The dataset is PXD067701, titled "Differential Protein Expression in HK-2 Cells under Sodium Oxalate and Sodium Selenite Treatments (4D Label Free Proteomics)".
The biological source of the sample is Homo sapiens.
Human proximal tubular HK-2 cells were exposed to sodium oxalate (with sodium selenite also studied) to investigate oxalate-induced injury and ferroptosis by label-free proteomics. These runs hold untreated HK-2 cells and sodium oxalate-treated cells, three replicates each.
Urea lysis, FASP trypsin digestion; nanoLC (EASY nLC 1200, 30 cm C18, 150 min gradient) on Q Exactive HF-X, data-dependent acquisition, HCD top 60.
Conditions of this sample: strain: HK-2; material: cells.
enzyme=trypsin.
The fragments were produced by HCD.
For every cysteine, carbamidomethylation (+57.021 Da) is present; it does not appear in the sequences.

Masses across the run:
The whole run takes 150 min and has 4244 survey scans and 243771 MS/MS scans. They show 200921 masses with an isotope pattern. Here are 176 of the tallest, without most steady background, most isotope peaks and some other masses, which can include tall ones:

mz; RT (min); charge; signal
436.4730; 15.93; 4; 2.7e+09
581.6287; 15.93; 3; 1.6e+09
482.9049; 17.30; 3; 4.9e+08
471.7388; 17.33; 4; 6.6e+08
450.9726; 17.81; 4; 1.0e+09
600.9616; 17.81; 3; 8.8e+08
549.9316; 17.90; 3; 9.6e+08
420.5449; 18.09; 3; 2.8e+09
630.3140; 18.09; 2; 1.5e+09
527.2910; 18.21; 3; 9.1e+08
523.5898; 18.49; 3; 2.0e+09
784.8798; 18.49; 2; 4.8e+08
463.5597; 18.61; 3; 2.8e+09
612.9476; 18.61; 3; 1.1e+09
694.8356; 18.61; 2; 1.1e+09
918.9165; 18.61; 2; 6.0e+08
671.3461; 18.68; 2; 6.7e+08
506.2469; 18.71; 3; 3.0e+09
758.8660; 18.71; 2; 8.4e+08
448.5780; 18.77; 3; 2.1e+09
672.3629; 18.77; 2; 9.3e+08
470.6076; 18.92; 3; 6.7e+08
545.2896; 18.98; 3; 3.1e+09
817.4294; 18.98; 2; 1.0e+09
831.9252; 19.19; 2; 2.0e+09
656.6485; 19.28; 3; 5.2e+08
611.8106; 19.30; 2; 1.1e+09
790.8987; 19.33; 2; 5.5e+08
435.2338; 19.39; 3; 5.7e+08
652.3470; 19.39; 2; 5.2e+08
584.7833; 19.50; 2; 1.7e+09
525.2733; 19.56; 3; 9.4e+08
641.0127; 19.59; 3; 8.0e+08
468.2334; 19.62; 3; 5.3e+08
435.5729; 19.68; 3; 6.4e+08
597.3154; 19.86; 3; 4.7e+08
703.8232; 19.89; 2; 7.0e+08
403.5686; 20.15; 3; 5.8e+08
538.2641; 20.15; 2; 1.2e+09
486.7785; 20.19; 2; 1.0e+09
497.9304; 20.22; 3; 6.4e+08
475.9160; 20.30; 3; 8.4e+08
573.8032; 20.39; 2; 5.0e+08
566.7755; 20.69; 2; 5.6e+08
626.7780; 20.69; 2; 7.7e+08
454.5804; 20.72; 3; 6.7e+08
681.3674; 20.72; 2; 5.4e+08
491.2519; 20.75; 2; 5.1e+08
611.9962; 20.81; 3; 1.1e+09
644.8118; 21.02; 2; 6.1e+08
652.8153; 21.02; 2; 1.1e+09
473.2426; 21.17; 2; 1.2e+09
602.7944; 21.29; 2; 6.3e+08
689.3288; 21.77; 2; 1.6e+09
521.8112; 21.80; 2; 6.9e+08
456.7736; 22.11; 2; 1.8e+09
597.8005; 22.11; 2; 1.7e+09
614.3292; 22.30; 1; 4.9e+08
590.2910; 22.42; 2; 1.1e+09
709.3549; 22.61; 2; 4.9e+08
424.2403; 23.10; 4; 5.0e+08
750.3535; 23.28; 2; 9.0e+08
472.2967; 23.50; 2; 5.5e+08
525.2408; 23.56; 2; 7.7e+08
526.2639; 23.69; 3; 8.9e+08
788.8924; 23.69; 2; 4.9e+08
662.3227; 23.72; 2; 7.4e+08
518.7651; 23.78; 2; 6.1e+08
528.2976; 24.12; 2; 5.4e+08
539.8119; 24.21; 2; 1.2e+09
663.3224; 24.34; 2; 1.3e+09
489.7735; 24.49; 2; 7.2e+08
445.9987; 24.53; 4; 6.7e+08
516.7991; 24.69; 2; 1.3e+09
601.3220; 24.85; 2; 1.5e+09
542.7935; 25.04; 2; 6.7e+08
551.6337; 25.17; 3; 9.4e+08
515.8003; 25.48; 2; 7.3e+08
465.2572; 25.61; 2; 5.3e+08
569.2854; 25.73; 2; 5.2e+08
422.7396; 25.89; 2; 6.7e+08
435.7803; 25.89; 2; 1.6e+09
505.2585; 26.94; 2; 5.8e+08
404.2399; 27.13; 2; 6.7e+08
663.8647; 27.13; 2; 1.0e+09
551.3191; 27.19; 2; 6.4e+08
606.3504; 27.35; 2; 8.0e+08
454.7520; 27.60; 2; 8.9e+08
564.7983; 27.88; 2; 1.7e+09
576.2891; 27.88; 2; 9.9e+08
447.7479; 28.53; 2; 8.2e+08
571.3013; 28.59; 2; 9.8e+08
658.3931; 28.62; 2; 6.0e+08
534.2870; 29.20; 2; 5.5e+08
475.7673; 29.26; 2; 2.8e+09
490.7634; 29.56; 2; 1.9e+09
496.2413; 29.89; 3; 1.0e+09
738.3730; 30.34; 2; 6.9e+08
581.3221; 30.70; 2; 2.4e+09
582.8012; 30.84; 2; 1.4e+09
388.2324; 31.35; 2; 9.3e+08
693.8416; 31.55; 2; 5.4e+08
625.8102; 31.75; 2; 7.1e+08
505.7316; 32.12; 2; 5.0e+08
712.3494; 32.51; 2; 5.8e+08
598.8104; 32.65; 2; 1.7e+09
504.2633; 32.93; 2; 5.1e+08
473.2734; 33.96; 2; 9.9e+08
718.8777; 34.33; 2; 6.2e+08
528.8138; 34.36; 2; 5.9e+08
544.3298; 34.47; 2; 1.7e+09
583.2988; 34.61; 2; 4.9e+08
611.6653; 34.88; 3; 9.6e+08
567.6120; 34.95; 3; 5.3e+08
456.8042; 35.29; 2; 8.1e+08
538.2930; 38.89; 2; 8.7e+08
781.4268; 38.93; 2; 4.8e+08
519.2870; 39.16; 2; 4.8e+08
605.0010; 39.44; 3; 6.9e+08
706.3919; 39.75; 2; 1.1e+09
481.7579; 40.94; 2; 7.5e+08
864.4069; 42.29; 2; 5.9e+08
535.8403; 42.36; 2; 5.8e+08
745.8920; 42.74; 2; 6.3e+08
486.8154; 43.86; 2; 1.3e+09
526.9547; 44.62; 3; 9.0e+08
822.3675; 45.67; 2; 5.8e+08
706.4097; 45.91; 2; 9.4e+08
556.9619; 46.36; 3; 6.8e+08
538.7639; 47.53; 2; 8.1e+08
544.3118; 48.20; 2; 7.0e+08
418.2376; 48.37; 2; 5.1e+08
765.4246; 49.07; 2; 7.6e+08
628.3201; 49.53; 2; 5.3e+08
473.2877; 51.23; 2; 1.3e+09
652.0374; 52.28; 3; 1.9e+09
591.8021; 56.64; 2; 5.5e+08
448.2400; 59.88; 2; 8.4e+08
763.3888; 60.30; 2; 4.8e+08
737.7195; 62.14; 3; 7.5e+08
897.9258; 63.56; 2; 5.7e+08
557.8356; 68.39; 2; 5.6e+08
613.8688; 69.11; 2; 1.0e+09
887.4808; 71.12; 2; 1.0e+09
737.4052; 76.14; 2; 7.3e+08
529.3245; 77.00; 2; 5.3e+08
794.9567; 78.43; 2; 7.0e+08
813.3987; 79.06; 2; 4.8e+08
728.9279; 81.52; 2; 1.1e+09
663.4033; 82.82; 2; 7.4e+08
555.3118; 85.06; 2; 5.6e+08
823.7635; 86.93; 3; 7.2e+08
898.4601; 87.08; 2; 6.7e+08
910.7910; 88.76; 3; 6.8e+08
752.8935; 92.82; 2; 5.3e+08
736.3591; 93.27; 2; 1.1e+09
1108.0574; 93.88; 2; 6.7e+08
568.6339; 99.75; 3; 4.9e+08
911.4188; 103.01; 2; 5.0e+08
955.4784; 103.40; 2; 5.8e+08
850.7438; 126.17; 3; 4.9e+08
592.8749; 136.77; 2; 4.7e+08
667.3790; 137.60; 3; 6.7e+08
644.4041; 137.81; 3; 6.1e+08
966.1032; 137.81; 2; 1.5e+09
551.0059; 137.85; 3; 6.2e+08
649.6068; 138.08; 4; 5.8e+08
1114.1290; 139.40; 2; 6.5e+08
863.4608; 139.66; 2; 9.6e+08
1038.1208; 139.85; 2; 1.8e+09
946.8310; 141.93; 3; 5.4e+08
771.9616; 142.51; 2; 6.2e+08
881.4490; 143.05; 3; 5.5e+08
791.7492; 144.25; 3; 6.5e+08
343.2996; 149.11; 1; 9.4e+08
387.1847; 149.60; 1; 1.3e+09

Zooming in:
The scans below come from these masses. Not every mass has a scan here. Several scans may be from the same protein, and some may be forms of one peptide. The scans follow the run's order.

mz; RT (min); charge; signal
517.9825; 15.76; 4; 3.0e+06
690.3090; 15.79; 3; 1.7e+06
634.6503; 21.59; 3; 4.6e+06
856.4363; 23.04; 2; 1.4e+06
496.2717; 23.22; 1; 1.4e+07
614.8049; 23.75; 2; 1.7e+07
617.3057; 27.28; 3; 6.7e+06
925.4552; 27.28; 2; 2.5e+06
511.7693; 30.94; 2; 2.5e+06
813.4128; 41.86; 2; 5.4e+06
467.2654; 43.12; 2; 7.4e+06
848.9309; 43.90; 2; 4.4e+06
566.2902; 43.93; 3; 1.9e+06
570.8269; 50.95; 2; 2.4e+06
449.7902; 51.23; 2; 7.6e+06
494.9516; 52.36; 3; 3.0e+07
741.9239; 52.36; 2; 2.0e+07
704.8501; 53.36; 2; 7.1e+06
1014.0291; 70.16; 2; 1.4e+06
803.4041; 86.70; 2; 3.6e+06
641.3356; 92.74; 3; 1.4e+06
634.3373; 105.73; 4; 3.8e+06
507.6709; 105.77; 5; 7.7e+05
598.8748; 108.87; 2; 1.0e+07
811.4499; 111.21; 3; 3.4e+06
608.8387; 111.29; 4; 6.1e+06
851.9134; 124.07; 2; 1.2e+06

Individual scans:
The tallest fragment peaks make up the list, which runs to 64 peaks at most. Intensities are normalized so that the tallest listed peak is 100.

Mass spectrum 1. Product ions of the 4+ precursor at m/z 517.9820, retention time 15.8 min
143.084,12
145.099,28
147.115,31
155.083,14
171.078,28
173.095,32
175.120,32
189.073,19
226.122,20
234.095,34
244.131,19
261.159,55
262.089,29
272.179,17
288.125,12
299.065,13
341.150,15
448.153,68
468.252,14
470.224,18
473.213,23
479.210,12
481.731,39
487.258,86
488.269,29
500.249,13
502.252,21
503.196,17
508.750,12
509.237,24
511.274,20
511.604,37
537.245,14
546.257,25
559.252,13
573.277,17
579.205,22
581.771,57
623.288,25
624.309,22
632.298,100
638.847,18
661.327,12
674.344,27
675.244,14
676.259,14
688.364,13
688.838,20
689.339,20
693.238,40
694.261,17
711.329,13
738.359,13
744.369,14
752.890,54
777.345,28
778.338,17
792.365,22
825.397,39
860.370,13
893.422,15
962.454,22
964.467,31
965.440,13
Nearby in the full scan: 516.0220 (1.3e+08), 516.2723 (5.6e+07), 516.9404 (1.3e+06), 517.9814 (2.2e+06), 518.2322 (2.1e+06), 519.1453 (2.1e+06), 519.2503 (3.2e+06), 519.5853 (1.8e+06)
Leading candidate: CTADMNITAEHSNHPENK, near certain
Ions assigned:
- TA-CO internal, 145.099
- y1+, 147.115
- TA-H2O internal, 155.083
- TA internal, 173.095
- a2+, 234.095
- y4++, 244.131
- y2+, 261.159
- b2+, 262.089
- TAD internal, 288.125
- PEN internal, 341.150
- b4+, 448.153
- y4-NH3+, 470.224
- y8-NH3++, 473.213
- y8++, 481.731
- y4+, 487.258
- y9-H2O++, 537.245
- y9++, 546.257
- b5+, 579.205
- y10++, 581.771
- y11-H2O++, 623.288
- y5+, 624.309
- y11++, 632.298
- y12++, 688.838
- y12++ iso1, 689.339
- b6+, 693.238
- y6+, 738.359
- y7+, 825.397
- y15-NH3++, 860.370
- y8+, 962.454

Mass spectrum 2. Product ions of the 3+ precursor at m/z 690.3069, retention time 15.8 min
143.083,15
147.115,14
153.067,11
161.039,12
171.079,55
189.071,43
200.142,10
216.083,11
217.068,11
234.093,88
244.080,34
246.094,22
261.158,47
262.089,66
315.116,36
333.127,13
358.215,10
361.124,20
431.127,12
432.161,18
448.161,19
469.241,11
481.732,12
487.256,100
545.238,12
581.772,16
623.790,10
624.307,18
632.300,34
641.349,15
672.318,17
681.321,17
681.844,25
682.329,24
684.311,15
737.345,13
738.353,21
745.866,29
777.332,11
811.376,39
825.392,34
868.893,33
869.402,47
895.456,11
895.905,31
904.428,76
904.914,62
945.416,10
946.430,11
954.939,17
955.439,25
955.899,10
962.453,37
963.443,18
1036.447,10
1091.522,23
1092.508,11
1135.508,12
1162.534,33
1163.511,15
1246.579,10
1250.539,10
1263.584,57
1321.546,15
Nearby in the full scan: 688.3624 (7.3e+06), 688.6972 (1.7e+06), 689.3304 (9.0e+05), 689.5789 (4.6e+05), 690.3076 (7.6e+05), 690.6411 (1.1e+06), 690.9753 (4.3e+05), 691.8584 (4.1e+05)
Same neutral mass as scan 1, in a different charge state and at about the same time. The peaks in common include that scan's y4+, y5+, y6+, y7+, y8+, y8++, y10++ and y11++.
Leading candidate: CTADMNITAEHSNHPENK, near certain
Ions assigned:
- y1+, 147.115
- a2+, 234.093
- b2-H2O+, 244.080
- MN internal, 246.094
- y2+, 261.158
- b2+, 262.089
- b3-H2O+, 315.116
- b3+, 333.127
- DMN internal, 361.124
- ADMN internal, 432.161
- b4+, 448.161
- y4-H2O+, 469.241
- y8++, 481.732
- y4+, 487.256
- y10++, 581.772
- y11-NH3++, 623.790
- y5+, 624.307
- y11++, 632.300
- precursor-H2O+++, 684.311
- y13-NH3++, 737.345
- y6+, 738.353
- y13++, 745.866
- y14++, 811.376
- y7+, 825.392
- y15++, 868.893
- y15++ iso1, 869.402
- y16-NH3++, 895.905
- y16++, 904.428
- y8-NH3+, 945.416
- y17-NH3++, 946.430
- y17++, 954.939
- y17++ iso1, 955.439
- y8+, 962.453
- y10+, 1162.534
- y11+, 1263.584

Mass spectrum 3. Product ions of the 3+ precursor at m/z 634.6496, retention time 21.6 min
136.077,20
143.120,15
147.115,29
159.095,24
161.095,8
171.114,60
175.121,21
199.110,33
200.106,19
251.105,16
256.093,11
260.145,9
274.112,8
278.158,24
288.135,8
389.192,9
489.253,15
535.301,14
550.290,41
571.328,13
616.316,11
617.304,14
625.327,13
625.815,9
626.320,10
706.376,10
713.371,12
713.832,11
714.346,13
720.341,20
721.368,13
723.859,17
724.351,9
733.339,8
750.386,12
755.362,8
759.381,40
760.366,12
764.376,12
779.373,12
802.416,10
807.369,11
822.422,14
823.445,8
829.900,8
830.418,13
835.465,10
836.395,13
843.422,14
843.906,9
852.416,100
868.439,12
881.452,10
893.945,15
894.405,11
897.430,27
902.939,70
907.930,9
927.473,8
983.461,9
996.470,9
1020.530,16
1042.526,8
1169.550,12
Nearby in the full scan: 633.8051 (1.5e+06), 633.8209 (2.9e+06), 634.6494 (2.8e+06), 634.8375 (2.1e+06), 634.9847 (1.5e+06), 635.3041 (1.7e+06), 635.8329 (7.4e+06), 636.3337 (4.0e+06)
Leading candidate: PTWALRPEDGEDKEMK, near certain
Ions assigned:
- y1+, 147.115
- W immonium, 159.095
- a2+, 171.114
- b2+, 199.110
- y2-H2O+, 260.145
- y2+, 278.158
- y3-H2O+, 389.192
- y4+, 535.301
- y12++, 723.859
- y13-H2O++, 750.386
- y13++, 759.381
- y6+, 779.373
- y7+, 836.395
- y14-H2O++, 843.422
- y14-NH3++, 843.906
- y14++, 852.416
- y15-H2O++, 893.945
- y15++, 902.939

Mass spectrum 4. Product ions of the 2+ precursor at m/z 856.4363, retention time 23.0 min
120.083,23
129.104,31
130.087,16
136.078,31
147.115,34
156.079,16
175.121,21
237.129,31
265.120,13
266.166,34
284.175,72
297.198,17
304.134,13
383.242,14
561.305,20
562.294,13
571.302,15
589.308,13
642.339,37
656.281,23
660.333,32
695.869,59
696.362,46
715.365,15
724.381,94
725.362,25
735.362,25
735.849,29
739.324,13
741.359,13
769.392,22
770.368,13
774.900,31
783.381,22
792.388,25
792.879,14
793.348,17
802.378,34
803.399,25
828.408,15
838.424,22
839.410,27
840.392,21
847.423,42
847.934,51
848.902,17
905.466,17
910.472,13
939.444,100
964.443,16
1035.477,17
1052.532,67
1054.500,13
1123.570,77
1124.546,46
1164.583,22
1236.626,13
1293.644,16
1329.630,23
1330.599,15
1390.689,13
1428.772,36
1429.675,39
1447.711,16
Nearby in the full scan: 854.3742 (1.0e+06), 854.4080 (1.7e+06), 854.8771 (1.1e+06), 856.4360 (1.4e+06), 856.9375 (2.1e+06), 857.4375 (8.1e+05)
Leading candidate: YTGPGLAIHCMQVHK, near certain
Ions assigned:
- y1-H2O+, 129.104
- y1-NH3+, 130.087
- Y immonium, 136.078
- y1+, 147.115
- a2+, 237.129
- b2+, 265.120
- y2-H2O+, 266.166
- y2+, 284.175
- b3-H2O+, 304.134
- y3+, 383.242
- a6+, 561.305
- y9++, 562.294
- b6-H2O+, 571.302
- b6+, 589.308
- y5+, 642.339
- b7+, 660.333
- y12++, 695.869
- y13++, 724.381
- y14++, 774.900
- b14++, 783.381
- y6+, 802.378
- precursor-H2O++, 847.423
- precursor-NH3++, 847.934
- b9+, 910.472
- y7+, 939.444
- y8-NH3+, 1035.477
- y8+, 1052.532
- y9+, 1123.570
- y10+, 1236.626
- y11+, 1293.644
- b12+, 1329.630
- y12+, 1390.689
- y13+, 1447.711

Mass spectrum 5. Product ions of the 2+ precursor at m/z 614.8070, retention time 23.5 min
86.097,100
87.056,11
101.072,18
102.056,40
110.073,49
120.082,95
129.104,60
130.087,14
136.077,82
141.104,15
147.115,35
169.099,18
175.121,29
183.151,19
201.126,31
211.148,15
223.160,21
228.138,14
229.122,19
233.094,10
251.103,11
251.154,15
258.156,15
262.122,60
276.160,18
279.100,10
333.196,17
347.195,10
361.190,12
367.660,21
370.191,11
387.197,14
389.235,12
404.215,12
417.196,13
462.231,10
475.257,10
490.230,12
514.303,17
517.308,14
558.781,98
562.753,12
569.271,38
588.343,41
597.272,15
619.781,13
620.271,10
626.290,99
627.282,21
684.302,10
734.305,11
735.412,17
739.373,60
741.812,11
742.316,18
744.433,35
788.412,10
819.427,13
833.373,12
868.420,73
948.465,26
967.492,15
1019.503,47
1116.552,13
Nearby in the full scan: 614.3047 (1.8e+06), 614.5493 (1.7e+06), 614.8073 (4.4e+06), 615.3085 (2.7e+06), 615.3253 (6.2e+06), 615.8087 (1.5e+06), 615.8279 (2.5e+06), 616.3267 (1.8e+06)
Leading candidate: GGFVELGPCHR, near certain
Ions assigned:
- L/I immonium, 86.097
- a2+, 87.056
- E immonium, 102.056
- H immonium, 110.073
- F immonium, 120.082
- y1+, 175.121
- b3+, 262.122
- a4+, 333.196
- b4+, 361.190
- y6++, 370.191
- b5+, 490.230
- y4+, 569.271
- y5+, 626.290
- y6+, 739.373
- y7+, 868.420
- y8+, 967.492

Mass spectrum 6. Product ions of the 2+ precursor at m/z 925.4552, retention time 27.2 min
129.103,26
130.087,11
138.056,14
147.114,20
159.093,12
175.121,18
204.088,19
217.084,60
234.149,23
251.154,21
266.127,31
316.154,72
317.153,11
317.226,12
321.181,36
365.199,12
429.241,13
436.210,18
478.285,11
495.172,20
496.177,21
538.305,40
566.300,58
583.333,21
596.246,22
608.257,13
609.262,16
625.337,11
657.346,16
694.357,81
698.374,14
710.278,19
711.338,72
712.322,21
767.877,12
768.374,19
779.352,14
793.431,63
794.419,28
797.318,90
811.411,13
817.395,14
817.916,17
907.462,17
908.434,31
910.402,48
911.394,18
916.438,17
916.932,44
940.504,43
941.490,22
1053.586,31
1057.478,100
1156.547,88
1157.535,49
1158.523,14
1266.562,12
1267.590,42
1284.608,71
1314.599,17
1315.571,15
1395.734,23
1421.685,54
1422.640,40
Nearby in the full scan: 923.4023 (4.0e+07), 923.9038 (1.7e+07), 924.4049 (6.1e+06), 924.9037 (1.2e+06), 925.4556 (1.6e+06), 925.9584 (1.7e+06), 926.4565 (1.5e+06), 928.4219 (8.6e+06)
Leading candidate: SEVLHQVFISNCDSSK, near certain
Ions assigned:
- y1-H2O+, 129.103
- y1-NH3+, 130.087
- y1+, 147.114
- b2+, 217.084
- y2+, 234.149
- LH internal, 251.154
- HQ internal, 266.127
- b3+, 316.154
- y3+, 321.181
- HQV internal, 365.199
- b4+, 429.241
- y4+, 436.210
- VLHQ internal, 478.285
- a5+, 538.305
- b5+, 566.300
- y5+, 596.246
- b6+, 694.357
- y6+, 710.278
- y12++, 711.338
- y13++, 767.877
- y13++ iso1, 768.374
- b7+, 793.431
- y7+, 797.318
- y8+, 910.402
- precursor-H2O++, 916.438
- precursor-NH3++, 916.932
- b8+, 940.504
- b9+, 1053.586
- y9+, 1057.478
- y10+, 1156.547
- y11-NH3+, 1267.590
- y11+, 1284.608
- y12+, 1421.685

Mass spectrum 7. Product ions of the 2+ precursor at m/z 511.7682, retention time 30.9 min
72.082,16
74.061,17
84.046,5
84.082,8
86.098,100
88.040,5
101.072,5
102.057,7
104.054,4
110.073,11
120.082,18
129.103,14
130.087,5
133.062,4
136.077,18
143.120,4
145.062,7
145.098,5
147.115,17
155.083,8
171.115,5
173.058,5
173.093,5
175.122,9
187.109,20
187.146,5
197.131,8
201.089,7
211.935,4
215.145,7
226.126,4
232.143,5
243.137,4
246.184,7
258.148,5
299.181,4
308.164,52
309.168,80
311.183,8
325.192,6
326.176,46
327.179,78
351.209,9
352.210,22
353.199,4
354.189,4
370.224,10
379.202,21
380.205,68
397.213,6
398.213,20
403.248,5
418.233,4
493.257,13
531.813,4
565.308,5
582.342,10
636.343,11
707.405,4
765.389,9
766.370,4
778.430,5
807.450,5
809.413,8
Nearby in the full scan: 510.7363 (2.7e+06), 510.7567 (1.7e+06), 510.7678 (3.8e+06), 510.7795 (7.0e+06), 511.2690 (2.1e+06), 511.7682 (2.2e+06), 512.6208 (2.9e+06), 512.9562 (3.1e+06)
Leading candidate: SGLEAFGDVK, very likely
Ions assigned:
- V immonium, 72.082
- E-H2O immonium, 84.046
- K-NH3 immonium, 84.082
- L/I immonium, 86.098
- D immonium, 88.040
- E immonium, 102.057
- F immonium, 120.082
- y1-H2O+, 129.103
- y1-NH3+, 130.087
- b2+, 145.062
- y1+, 147.115
- y2+, 246.184
- b3+, 258.148
- y4+, 418.233
- y5+, 565.308
- y6+, 636.343
- y7+, 765.389

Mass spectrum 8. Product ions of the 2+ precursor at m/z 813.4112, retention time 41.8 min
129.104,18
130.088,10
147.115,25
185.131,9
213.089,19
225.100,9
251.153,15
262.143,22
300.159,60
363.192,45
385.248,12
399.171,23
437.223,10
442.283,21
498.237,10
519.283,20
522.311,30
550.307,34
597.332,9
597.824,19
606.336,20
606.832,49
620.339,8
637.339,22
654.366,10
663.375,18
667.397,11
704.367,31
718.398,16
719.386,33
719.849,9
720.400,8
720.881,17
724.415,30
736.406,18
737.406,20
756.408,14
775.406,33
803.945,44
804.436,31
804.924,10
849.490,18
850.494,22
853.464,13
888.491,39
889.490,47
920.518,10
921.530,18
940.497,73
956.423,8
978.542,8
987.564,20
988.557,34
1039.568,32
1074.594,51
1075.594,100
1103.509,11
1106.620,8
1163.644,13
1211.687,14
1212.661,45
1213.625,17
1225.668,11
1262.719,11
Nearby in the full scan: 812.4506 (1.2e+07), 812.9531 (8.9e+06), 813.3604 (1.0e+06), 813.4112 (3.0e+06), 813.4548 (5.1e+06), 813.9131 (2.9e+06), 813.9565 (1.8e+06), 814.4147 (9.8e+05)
Leading candidate: STPDWVSEGPQPGLR, very likely
Ions assigned:
- y4+, 442.283
- y6+, 667.397
- y7+, 724.415
- y8+, 853.464
- y9+, 940.497
- y10+, 1039.568

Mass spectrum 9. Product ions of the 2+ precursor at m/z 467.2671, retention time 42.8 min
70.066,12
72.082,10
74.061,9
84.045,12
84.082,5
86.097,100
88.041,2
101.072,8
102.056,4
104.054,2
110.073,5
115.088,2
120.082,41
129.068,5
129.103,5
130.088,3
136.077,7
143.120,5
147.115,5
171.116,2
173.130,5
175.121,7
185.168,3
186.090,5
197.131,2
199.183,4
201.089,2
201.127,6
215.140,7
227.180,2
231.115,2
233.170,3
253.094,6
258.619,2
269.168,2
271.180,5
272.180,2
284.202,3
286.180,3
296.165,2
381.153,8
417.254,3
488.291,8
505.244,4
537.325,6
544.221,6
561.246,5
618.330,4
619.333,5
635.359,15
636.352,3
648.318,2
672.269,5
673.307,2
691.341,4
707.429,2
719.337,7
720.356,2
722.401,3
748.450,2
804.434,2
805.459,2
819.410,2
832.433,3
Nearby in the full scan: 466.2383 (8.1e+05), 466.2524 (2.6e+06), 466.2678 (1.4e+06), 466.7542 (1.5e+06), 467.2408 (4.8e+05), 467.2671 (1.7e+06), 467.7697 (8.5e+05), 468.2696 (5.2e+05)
Leading candidate: AGGLFAIER, likely
Ions assigned:
- E-H2O immonium, 84.045
- L/I immonium, 86.097
- a2+, 101.072
- E immonium, 102.056
- F immonium, 120.082
- b2+, 129.068
- GL-CO internal, 143.120
- GL internal, 171.116
- y1+, 175.121
- b3+, 186.090
- y3+, 417.254
- y4+, 488.291
- y5-NH3+, 618.330
- y5+, 635.359
- y6+, 748.450
- y7+, 805.459

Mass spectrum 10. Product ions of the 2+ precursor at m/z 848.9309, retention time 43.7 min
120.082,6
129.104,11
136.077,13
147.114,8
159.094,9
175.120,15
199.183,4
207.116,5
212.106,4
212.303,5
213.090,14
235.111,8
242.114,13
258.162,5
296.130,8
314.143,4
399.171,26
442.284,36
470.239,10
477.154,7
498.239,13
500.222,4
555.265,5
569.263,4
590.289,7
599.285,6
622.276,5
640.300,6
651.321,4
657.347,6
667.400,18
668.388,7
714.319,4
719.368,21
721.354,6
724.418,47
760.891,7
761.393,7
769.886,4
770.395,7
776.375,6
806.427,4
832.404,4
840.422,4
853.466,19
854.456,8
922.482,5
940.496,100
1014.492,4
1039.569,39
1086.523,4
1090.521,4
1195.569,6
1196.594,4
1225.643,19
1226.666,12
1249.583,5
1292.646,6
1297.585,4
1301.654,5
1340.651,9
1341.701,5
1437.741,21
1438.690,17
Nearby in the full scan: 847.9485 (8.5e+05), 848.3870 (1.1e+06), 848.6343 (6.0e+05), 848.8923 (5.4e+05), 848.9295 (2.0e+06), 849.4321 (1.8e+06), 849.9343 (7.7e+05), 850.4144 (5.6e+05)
Compared with scan 8, this peptide measures about 71.04 Da heavier. Recurring here: that scan's y4+, y6+, y7+, y8+, y9+ and y10+.
Leading candidate: ASTPDWVSEGPQPGLR, near certain
Ions assigned:
- W immonium, 159.094
- y1+, 175.120
- PD internal, 213.090
- b3-H2O+, 242.114
- PDW internal, 399.171
- y4+, 442.284
- PDWV internal, 498.239
- TPDW internal, 500.222
- y6+, 667.400
- PDWVSE internal, 714.319
- y13++, 719.368
- y7+, 724.418
- y14-H2O++, 760.891
- y14-NH3++, 761.393
- y14++, 769.886
- y14++ iso1, 770.395
- precursor-NH3++, 840.422
- y8+, 853.466
- y9-H2O+, 922.482
- y9+, 940.496
- y10+, 1039.569
- y11+, 1225.643
- y12+, 1340.651
- y13+, 1437.741

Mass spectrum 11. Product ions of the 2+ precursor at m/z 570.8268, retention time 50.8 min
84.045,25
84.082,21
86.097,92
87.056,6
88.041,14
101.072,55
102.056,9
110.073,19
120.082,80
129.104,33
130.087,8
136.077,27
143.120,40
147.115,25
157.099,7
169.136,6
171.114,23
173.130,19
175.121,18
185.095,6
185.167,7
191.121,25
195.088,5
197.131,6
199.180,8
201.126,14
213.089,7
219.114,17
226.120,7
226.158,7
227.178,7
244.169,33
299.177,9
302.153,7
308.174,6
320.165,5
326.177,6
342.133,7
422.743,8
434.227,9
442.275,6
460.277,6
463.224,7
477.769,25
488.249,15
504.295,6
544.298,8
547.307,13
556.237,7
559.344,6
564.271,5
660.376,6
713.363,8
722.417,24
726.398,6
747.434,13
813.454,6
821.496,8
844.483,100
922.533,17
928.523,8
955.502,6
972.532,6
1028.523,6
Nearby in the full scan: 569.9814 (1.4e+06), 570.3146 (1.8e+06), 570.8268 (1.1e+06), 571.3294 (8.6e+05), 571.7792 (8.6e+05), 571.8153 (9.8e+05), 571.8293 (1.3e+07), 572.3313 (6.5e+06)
Leading candidate: FATVYVEAIK, very likely
Ions assigned:
- E-H2O immonium, 84.045
- K-NH3 immonium, 84.082
- L/I immonium, 86.097
- E immonium, 102.056
- F immonium, 120.082
- y1-H2O+, 129.104
- y1-NH3+, 130.087
- Y immonium, 136.077
- y1+, 147.115
- a2+, 191.121
- b2+, 219.114
- b3-H2O+, 302.153
- b3+, 320.165
- y4-H2O+, 442.275
- y4+, 460.277
- YVEA internal, 463.224
- y5+, 559.344
- y6+, 722.417
- y7+, 821.496
- y8+, 922.533

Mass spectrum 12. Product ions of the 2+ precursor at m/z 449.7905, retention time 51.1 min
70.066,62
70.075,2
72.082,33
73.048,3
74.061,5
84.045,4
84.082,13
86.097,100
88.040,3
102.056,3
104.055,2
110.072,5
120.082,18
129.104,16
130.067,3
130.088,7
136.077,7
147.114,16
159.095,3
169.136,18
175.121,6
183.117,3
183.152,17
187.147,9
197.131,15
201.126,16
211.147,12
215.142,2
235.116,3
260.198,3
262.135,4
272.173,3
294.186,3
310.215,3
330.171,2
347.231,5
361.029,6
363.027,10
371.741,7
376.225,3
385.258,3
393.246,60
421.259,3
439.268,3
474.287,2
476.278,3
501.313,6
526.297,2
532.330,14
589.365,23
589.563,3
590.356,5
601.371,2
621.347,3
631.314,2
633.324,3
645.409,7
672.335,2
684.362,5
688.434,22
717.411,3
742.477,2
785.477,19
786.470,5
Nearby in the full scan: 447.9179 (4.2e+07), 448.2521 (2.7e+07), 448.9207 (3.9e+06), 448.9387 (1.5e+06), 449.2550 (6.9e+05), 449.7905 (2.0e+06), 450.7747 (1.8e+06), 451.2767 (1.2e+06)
Leading candidate: LPVLESLK, near certain
Ions assigned:
- P immonium, 70.066
- V immonium, 72.082
- E-H2O immonium, 84.045
- K-NH3 immonium, 84.082
- L/I immonium, 86.097
- E immonium, 102.056
- y1-H2O+, 129.104
- y1-NH3+, 130.088
- y1+, 147.114
- PV-CO internal, 169.136
- a2+, 183.152
- PV internal, 197.131
- SL internal, 201.126
- b2+, 211.147
- y2+, 260.198
- b3+, 310.215
- LES internal, 330.171
- y3+, 347.231
- y7++, 393.246
- y4+, 476.278
- PVLES internal, 526.297
- y5+, 589.365
- y6+, 688.434
- y7+, 785.477

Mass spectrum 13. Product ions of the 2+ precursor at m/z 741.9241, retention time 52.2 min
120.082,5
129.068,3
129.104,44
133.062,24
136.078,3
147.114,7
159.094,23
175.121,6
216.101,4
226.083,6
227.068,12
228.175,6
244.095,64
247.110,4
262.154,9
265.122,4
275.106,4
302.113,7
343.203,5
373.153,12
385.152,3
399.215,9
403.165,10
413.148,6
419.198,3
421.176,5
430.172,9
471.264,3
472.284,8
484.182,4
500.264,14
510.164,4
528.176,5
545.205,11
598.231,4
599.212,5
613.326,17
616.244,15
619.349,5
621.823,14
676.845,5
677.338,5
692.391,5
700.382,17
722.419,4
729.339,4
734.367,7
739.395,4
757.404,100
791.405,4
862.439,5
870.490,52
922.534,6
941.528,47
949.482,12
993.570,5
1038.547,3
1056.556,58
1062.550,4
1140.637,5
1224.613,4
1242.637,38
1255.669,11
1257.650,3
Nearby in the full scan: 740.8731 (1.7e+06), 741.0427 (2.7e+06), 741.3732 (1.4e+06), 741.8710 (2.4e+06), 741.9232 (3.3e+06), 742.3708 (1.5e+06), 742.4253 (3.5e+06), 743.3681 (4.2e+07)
Against scan 11, this peptide measures about 342.19 Da heavier. Recurring here: scan 11's y1+, y6+ and y8+.
Leading candidate: VKDFATVYVEAIK, very likely
Ions assigned:
- F immonium, 120.082
- y1-H2O+, 129.104
- Y immonium, 136.078
- y1+, 147.114
- b2+, 228.175
- b3+, 343.203
- y12++, 692.391
- y6+, 722.419
- y8+, 922.534
- y9+, 993.570
- y10+, 1140.637
- y11+, 1255.669
Apparently also in the isolation window: EYQISAGDFPEVK [z=2] - b3+ 421.176, y4+ 472.284, y5+ 619.349, y7+ 791.405, y8+ 862.439

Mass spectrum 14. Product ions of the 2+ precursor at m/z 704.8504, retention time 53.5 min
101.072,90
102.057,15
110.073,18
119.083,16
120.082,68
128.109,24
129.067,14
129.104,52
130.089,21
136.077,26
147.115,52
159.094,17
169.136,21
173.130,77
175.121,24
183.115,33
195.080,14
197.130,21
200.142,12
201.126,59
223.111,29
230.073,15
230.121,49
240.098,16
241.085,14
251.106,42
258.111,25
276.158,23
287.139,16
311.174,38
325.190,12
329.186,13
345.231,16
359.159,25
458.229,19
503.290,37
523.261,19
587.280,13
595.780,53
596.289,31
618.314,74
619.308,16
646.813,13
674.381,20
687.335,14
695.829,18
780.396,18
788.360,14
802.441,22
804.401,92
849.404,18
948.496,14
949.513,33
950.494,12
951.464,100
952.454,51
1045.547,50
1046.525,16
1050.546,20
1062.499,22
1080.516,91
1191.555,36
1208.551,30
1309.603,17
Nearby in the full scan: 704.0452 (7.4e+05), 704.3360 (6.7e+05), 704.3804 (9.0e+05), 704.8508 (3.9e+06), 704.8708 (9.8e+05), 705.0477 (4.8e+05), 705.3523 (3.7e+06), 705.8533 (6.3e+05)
Leading candidate: VTQEFWDNLEK, near certain
Ions assigned:
- Q immonium, 101.072
- E immonium, 102.057
- F immonium, 120.082
- y1-H2O+, 129.104
- y1-NH3+, 130.089
- y1+, 147.115
- W immonium, 159.094
- a2+, 173.130
- b2-H2O+, 183.115
- b2+, 201.126
- QE-H2O internal, 240.098
- QE internal, 258.111
- y2+, 276.158
- b3-H2O+, 311.174
- b3+, 329.186
- TQE internal, 359.159
- b4+, 458.229
- y4+, 503.290
- b5-H2O+, 587.280
- y9-H2O++, 595.780
- y5+, 618.314
- y10-NH3++, 646.813
- precursor-H2O++, 695.829
- y6+, 804.401
- y7+, 951.464
- y8-H2O+, 1062.499
- y8+, 1080.516
- y9-NH3+, 1191.555
- y9+, 1208.551
- y10+, 1309.603

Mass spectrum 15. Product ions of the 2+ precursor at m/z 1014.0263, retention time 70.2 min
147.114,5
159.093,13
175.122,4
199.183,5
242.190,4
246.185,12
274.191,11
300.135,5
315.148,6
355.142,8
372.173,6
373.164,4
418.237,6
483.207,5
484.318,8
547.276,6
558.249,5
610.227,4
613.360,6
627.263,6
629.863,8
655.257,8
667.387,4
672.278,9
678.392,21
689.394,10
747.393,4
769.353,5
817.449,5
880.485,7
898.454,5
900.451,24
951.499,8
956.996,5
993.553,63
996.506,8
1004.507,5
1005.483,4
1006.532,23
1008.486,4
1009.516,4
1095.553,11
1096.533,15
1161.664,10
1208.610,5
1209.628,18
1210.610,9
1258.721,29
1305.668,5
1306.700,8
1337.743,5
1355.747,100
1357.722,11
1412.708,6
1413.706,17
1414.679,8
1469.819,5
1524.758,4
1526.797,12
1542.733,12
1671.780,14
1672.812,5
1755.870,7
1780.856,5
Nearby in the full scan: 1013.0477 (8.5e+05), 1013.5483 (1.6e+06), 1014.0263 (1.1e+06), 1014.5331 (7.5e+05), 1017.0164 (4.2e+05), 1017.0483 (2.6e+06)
Leading candidate: EGWQGNPPPIYVGSSPTLK, very likely
Ions assigned:
- y1+, 147.114
- W immonium, 159.093
- y2-H2O+, 242.190
- QGN internal, 300.135
- b3-H2O+, 355.142
- GWQ internal, 372.173
- b4-H2O+, 483.207
- y12++, 629.863
- b6-NH3+, 655.257
- PPPIYV internal, 667.387
- b6+, 672.278
- y13++, 678.392
- y7+, 689.394
- y11+, 1161.664
- y12+, 1258.721
- y13-H2O+, 1337.743
- y13+, 1355.747
- y14+, 1469.819

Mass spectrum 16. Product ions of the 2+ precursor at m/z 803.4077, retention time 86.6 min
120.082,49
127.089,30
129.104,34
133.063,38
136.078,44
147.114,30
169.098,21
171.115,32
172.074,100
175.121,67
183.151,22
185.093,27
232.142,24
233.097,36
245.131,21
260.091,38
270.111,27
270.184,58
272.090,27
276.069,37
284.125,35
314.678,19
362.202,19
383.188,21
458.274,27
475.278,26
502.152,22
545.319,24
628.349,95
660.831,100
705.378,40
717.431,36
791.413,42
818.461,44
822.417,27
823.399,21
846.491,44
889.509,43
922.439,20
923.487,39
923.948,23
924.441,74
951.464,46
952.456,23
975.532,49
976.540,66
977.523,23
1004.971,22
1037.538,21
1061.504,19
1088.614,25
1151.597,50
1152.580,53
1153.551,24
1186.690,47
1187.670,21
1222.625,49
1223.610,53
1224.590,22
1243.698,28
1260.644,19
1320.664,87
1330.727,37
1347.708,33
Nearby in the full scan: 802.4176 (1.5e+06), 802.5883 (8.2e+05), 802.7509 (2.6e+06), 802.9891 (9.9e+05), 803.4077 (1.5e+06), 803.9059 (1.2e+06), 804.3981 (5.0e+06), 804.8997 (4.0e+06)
Leading candidate: DCSGPLSALTELNTK, near certain
Ions assigned:
- y1-H2O+, 129.104
- y1+, 147.114
- b2+, 276.069
- y3+, 362.202
- y4-NH3+, 458.274
- y10++, 545.319
- y6+, 705.378
- y7+, 818.461
- y8+, 889.509
- y9+, 976.540
- y11+, 1186.690
- y12+, 1243.698
- y13+, 1330.727

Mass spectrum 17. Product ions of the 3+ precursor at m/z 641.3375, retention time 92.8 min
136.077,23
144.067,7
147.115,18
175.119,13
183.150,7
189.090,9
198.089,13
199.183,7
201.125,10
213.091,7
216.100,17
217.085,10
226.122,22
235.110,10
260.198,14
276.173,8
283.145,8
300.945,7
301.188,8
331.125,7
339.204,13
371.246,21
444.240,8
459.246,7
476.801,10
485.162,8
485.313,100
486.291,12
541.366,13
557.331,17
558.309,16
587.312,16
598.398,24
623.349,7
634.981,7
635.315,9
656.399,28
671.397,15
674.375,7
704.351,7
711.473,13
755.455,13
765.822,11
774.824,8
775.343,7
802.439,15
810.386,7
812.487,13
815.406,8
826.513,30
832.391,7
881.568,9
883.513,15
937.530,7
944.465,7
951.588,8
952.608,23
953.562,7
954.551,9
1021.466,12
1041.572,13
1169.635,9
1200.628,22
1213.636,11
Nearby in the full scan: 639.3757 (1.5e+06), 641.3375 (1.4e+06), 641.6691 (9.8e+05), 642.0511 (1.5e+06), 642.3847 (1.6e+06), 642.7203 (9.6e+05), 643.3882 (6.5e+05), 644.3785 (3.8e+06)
Leading candidate: DTMVFKPSDVMLVHFR, near certain
Ions assigned:
- y1+, 175.119
- a2+, 189.090
- b2+, 217.085
- y3+, 459.246
- y4+, 558.309
- precursor-H2O+++, 635.315
- y5+, 671.397
- b6-H2O+, 704.351
- y6+, 802.439
- b9+, 1021.466
- y10+, 1200.628

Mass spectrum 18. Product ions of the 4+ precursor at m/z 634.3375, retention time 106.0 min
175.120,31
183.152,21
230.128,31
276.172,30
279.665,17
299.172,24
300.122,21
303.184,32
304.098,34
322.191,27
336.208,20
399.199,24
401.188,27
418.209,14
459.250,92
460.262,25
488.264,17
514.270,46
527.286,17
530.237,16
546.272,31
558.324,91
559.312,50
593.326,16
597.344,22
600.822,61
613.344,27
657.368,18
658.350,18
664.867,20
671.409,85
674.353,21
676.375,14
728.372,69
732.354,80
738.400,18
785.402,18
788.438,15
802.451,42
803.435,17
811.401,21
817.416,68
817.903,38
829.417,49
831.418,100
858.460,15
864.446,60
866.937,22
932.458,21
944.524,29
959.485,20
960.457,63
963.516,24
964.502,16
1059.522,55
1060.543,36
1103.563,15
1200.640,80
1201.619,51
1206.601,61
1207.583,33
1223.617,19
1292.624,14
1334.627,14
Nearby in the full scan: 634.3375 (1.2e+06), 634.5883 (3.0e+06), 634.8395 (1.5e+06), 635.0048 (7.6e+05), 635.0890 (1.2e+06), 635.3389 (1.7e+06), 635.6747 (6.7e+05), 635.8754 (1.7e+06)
Relative to scan 17, this peptide measures about 612.33 Da heavier. Recurring here: that scan's y1+, y3+, y5+, y6+ and y10+. Shifted by that mass: scan 17's b2+ to 829.417 (b7+ here).
Leading candidate: REDIVDTMVFKPSDVMLVHFR, near certain
Ions assigned:
- y1+, 175.120
- y3++, 230.128
- FK internal, 276.172
- y4++, 279.665
- PSD internal, 300.122
- y2+, 322.191
- y5++, 336.208
- b3+, 401.188
- y3+, 459.250
- FKPS internal, 460.262
- b4+, 514.270
- PSDVM internal, 530.237
- y4+, 558.324
- y10++, 600.822
- b5+, 613.344
- y11++, 664.867
- y5+, 671.409
- y17+++, 674.353
- b6+, 728.372
- y12++, 738.400
- y6-NH3+, 785.402
- y6+, 802.451
- b7-H2O+, 811.401
- b14++, 817.416
- b7+, 829.417
- b15++, 866.937
- b16++, 932.458
- b8+, 960.457
- b9+, 1059.522
- y9+, 1103.563
- y10+, 1200.640
- b10+, 1206.601

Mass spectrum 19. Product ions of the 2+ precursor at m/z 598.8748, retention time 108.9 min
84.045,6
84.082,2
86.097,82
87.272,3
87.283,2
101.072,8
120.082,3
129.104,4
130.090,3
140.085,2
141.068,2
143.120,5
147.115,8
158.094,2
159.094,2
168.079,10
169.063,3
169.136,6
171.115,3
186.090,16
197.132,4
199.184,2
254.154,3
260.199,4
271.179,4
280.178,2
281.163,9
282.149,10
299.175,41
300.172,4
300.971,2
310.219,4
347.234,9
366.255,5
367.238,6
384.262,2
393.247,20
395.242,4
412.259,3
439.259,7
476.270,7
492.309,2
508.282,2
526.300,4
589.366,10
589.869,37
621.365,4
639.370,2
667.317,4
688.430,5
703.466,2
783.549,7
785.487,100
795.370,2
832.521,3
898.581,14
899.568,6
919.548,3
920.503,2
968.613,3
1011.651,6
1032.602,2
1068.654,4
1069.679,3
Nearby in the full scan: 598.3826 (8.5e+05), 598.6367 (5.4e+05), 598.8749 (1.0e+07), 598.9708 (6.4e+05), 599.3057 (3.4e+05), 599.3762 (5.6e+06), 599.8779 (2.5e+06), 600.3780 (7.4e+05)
Relative to scan 12, this peptide measures about 298.17 Da heavier. Shared peaks include that scan's y1+, y2+, y3+, y4+, y5+, y6+, y7+ and y7++.
Leading candidate: QGLLPVLESLK, near certain
Ions assigned:
- E-H2O immonium, 84.045
- K-NH3 immonium, 84.082
- L/I immonium, 86.097
- a1+, 101.072
- y1-H2O+, 129.104
- y1-NH3+, 130.090
- GL-CO internal, 143.120
- y1+, 147.115
- a2+, 158.094
- b2-H2O+, 168.079
- b2-NH3+, 169.063
- PV-CO internal, 169.136
- GL internal, 171.115
- b2+, 186.090
- PV internal, 197.132
- y2+, 260.199
- a3+, 271.179
- b3-H2O+, 281.163
- b3-NH3+, 282.149
- b3+, 299.175
- LPV internal, 310.219
- y3+, 347.234
- a4+, 384.262
- y7++, 393.247
- b4+, 412.259
- PVLE internal, 439.259
- y4+, 476.270
- y5+, 589.366
- precursor-H2O++, 589.869
- y6+, 688.430
- b7-H2O+, 703.466
- y7+, 785.487
- y8+, 898.581
- y9+, 1011.651

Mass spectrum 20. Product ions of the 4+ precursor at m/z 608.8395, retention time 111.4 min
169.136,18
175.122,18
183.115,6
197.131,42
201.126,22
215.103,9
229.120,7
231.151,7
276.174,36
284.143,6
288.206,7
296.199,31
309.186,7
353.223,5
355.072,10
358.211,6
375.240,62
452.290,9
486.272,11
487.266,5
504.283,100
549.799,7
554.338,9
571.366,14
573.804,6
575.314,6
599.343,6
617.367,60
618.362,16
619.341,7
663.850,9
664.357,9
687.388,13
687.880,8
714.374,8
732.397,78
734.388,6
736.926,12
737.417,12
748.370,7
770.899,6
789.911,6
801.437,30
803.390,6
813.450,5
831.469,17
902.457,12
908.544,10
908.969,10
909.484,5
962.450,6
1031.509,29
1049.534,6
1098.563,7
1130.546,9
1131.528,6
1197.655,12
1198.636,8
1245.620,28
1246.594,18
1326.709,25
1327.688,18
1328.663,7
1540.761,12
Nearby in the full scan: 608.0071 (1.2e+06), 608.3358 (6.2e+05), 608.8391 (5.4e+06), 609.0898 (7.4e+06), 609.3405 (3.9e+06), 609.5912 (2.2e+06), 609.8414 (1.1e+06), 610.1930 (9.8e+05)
Leading candidate: FKPVVPWPHVEGVEVDLESIR, near certain
Ions assigned:
- PV-CO internal, 169.136
- y1+, 175.122
- SI-H2O internal, 183.115
- PV internal, 197.131
- SI internal, 201.126
- VD internal, 215.103
- VE internal, 229.120
- b2+, 276.174
- PW internal, 284.143
- y2+, 288.206
- PVV internal, 296.199
- y5++, 309.186
- y3-NH3+, 358.211
- y3+, 375.240
- y4-H2O+, 486.272
- y4+, 504.283
- y10-H2O++, 549.799
- b5-NH3+, 554.338
- b5+, 571.366
- y5+, 617.367
- y12-H2O++, 663.850
- y12-NH3++, 664.357
- b12++, 687.388
- y6+, 732.397
- y14++, 789.911
- b14++, 801.437
- y7-H2O+, 813.450
- y7+, 831.469
- y12-H2O+, 1326.709
- y12-NH3+, 1327.688

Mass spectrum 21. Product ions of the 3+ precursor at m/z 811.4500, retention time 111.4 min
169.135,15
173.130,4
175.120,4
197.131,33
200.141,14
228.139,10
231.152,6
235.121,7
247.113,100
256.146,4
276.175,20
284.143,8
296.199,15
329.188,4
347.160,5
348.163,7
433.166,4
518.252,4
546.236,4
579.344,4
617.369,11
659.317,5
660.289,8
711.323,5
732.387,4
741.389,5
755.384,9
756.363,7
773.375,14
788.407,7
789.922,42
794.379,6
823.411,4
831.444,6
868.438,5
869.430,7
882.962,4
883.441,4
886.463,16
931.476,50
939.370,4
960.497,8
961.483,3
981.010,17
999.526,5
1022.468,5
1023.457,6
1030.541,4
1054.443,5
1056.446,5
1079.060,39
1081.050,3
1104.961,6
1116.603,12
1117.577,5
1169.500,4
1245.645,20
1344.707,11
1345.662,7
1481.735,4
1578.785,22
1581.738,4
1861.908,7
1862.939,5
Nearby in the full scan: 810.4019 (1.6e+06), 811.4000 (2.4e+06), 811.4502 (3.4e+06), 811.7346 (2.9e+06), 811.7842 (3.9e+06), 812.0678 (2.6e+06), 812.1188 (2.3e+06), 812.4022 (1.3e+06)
Same neutral mass as scan 20, in a different charge state and at about the same time. Shared peaks include that scan's b2+, y1+, y5+, y6+ and y14++.
Leading candidate: FKPVVPWPHVEGVEVDLESIR, near certain
Ions assigned:
- PV-CO internal, 169.135
- y1+, 175.120
- PV internal, 197.131
- b4-NH3++, 228.139
- PH internal, 235.121
- b2+, 276.175
- PVV internal, 296.199
- PWPH internal, 518.252
- y5+, 617.369
- y6+, 732.387
- y13++, 741.389
- y14++, 789.922
- y7+, 831.444
- y15++, 882.962
- y16++, 931.476
- y8+, 960.497
- y17++, 981.010
- y18++, 1030.541
- y19++, 1079.060
- y10+, 1116.603
- y11+, 1245.645
- y12+, 1344.707
- y13+, 1481.735
- y14+, 1578.785
- y16+, 1861.908

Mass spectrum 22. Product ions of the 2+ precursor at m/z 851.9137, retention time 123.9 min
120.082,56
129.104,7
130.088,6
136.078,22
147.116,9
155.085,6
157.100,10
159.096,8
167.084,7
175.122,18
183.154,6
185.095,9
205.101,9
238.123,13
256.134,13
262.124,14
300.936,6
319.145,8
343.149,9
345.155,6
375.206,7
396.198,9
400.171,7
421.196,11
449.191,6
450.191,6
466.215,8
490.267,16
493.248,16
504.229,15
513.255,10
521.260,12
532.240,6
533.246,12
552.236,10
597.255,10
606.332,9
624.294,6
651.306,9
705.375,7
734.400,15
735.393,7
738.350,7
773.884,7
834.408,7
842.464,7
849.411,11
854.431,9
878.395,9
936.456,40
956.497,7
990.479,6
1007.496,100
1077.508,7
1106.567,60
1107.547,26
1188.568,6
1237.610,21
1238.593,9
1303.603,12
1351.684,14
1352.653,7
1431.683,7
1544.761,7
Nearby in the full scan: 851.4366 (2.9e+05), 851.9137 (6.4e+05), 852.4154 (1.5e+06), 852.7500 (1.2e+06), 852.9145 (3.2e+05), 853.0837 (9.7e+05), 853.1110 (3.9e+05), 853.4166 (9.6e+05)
Leading candidate: FGFNMVASDMISLDR, near certain
Ions assigned:
- F immonium, 120.082
- y1+, 175.122
- b2+, 205.101
- FN internal, 262.124
- GFN internal, 319.145
- b4-NH3+, 449.191
- b4+, 466.215
- y4+, 490.267
- b5+, 597.255
- y6+, 734.400
- y7+, 849.411
- y8+, 936.456
- y9-NH3+, 990.479
- y9+, 1007.496
- y10+, 1106.567
- y11+, 1237.610

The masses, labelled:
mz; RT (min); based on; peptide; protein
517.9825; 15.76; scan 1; CTADMNITAEHSNHPENK; PTPRG
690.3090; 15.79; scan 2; CTADMNITAEHSNHPENK; PTPRG
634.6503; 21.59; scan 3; PTWALRPEDGEDKEMK; MISP
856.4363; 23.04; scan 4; YTGPGLAIHCMQVHK; ZNF207
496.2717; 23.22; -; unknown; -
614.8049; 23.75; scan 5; GGFVELGPCHR; GALNT7
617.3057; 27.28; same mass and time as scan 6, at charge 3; SEVLHQVFISNCDSSK; GALNT7
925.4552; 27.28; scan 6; SEVLHQVFISNCDSSK; GALNT7
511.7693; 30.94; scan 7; SGLEAFGDVK; HMGCS1
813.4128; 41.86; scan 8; STPDWVSEGPQPGLR; MISP
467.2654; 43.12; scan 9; AGGLFAIER (uncertain); GALNT7, if the peptide is right
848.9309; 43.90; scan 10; ASTPDWVSEGPQPGLR; MISP
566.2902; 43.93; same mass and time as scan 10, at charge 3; ASTPDWVSEGPQPGLR; MISP
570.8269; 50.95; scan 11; FATVYVEAIK; APOA1 of Bos taurus, a contaminant
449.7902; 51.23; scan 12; LPVLESLK; APOA1 of Bos taurus, a contaminant
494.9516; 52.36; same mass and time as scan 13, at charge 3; VKDFATVYVEAIK; APOA1 of Bos taurus, a contaminant
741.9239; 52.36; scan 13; VKDFATVYVEAIK; APOA1 of Bos taurus, a contaminant
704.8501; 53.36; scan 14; VTQEFWDNLEK; APOA1 of Bos taurus, a contaminant
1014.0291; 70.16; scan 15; EGWQGNPPPIYVGSSPTLK; GALNT7
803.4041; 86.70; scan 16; DCSGPLSALTELNTK; BNIP1
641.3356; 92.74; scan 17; DTMVFKPSDVMLVHFR; ATXN2L
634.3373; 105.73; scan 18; REDIVDTMVFKPSDVMLVHFR; ATXN2L
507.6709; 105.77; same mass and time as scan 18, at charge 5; REDIVDTMVFKPSDVMLVHFR; ATXN2L
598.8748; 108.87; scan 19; QGLLPVLESLK; APOA1 of Bos taurus, a contaminant
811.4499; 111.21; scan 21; FKPVVPWPHVEGVEVDLESIR; GALNT7
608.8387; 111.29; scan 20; FKPVVPWPHVEGVEVDLESIR; GALNT7
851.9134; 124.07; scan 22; FGFNMVASDMISLDR; GALNT7

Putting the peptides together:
- Scans 3, 8 and 10: 3 peptides of Mitotic interactor and substrate of PLK1 (MISP, Q8IVT2). These scans cover residues 107-122 and 375-390 of its 679 residues.
- Scans 5, 6, 15, 20, 21 and 22: 5 peptides of N-acetylgalactosaminyltransferase 7 (GALNT7, Q86SF2). These scans cover residues 66-86, 173-187, 445-463, 554-564 and 629-644 of its 657 residues. Scan 9 may belong here too.
- Scans 11, 12, 13, 14 and 19: 5 peptides of Apolipoprotein A-I (APOA1, P15497, Bos taurus), a common contaminant. These scans cover residues 34-46, 90-100 and 238-248 of its 265 residues.
- Scans 17 and 18: 2 peptides of Ataxin-2-like protein (ATXN2L, Q8WWM7). These scans cover residues 176-196 of its 1075 residues.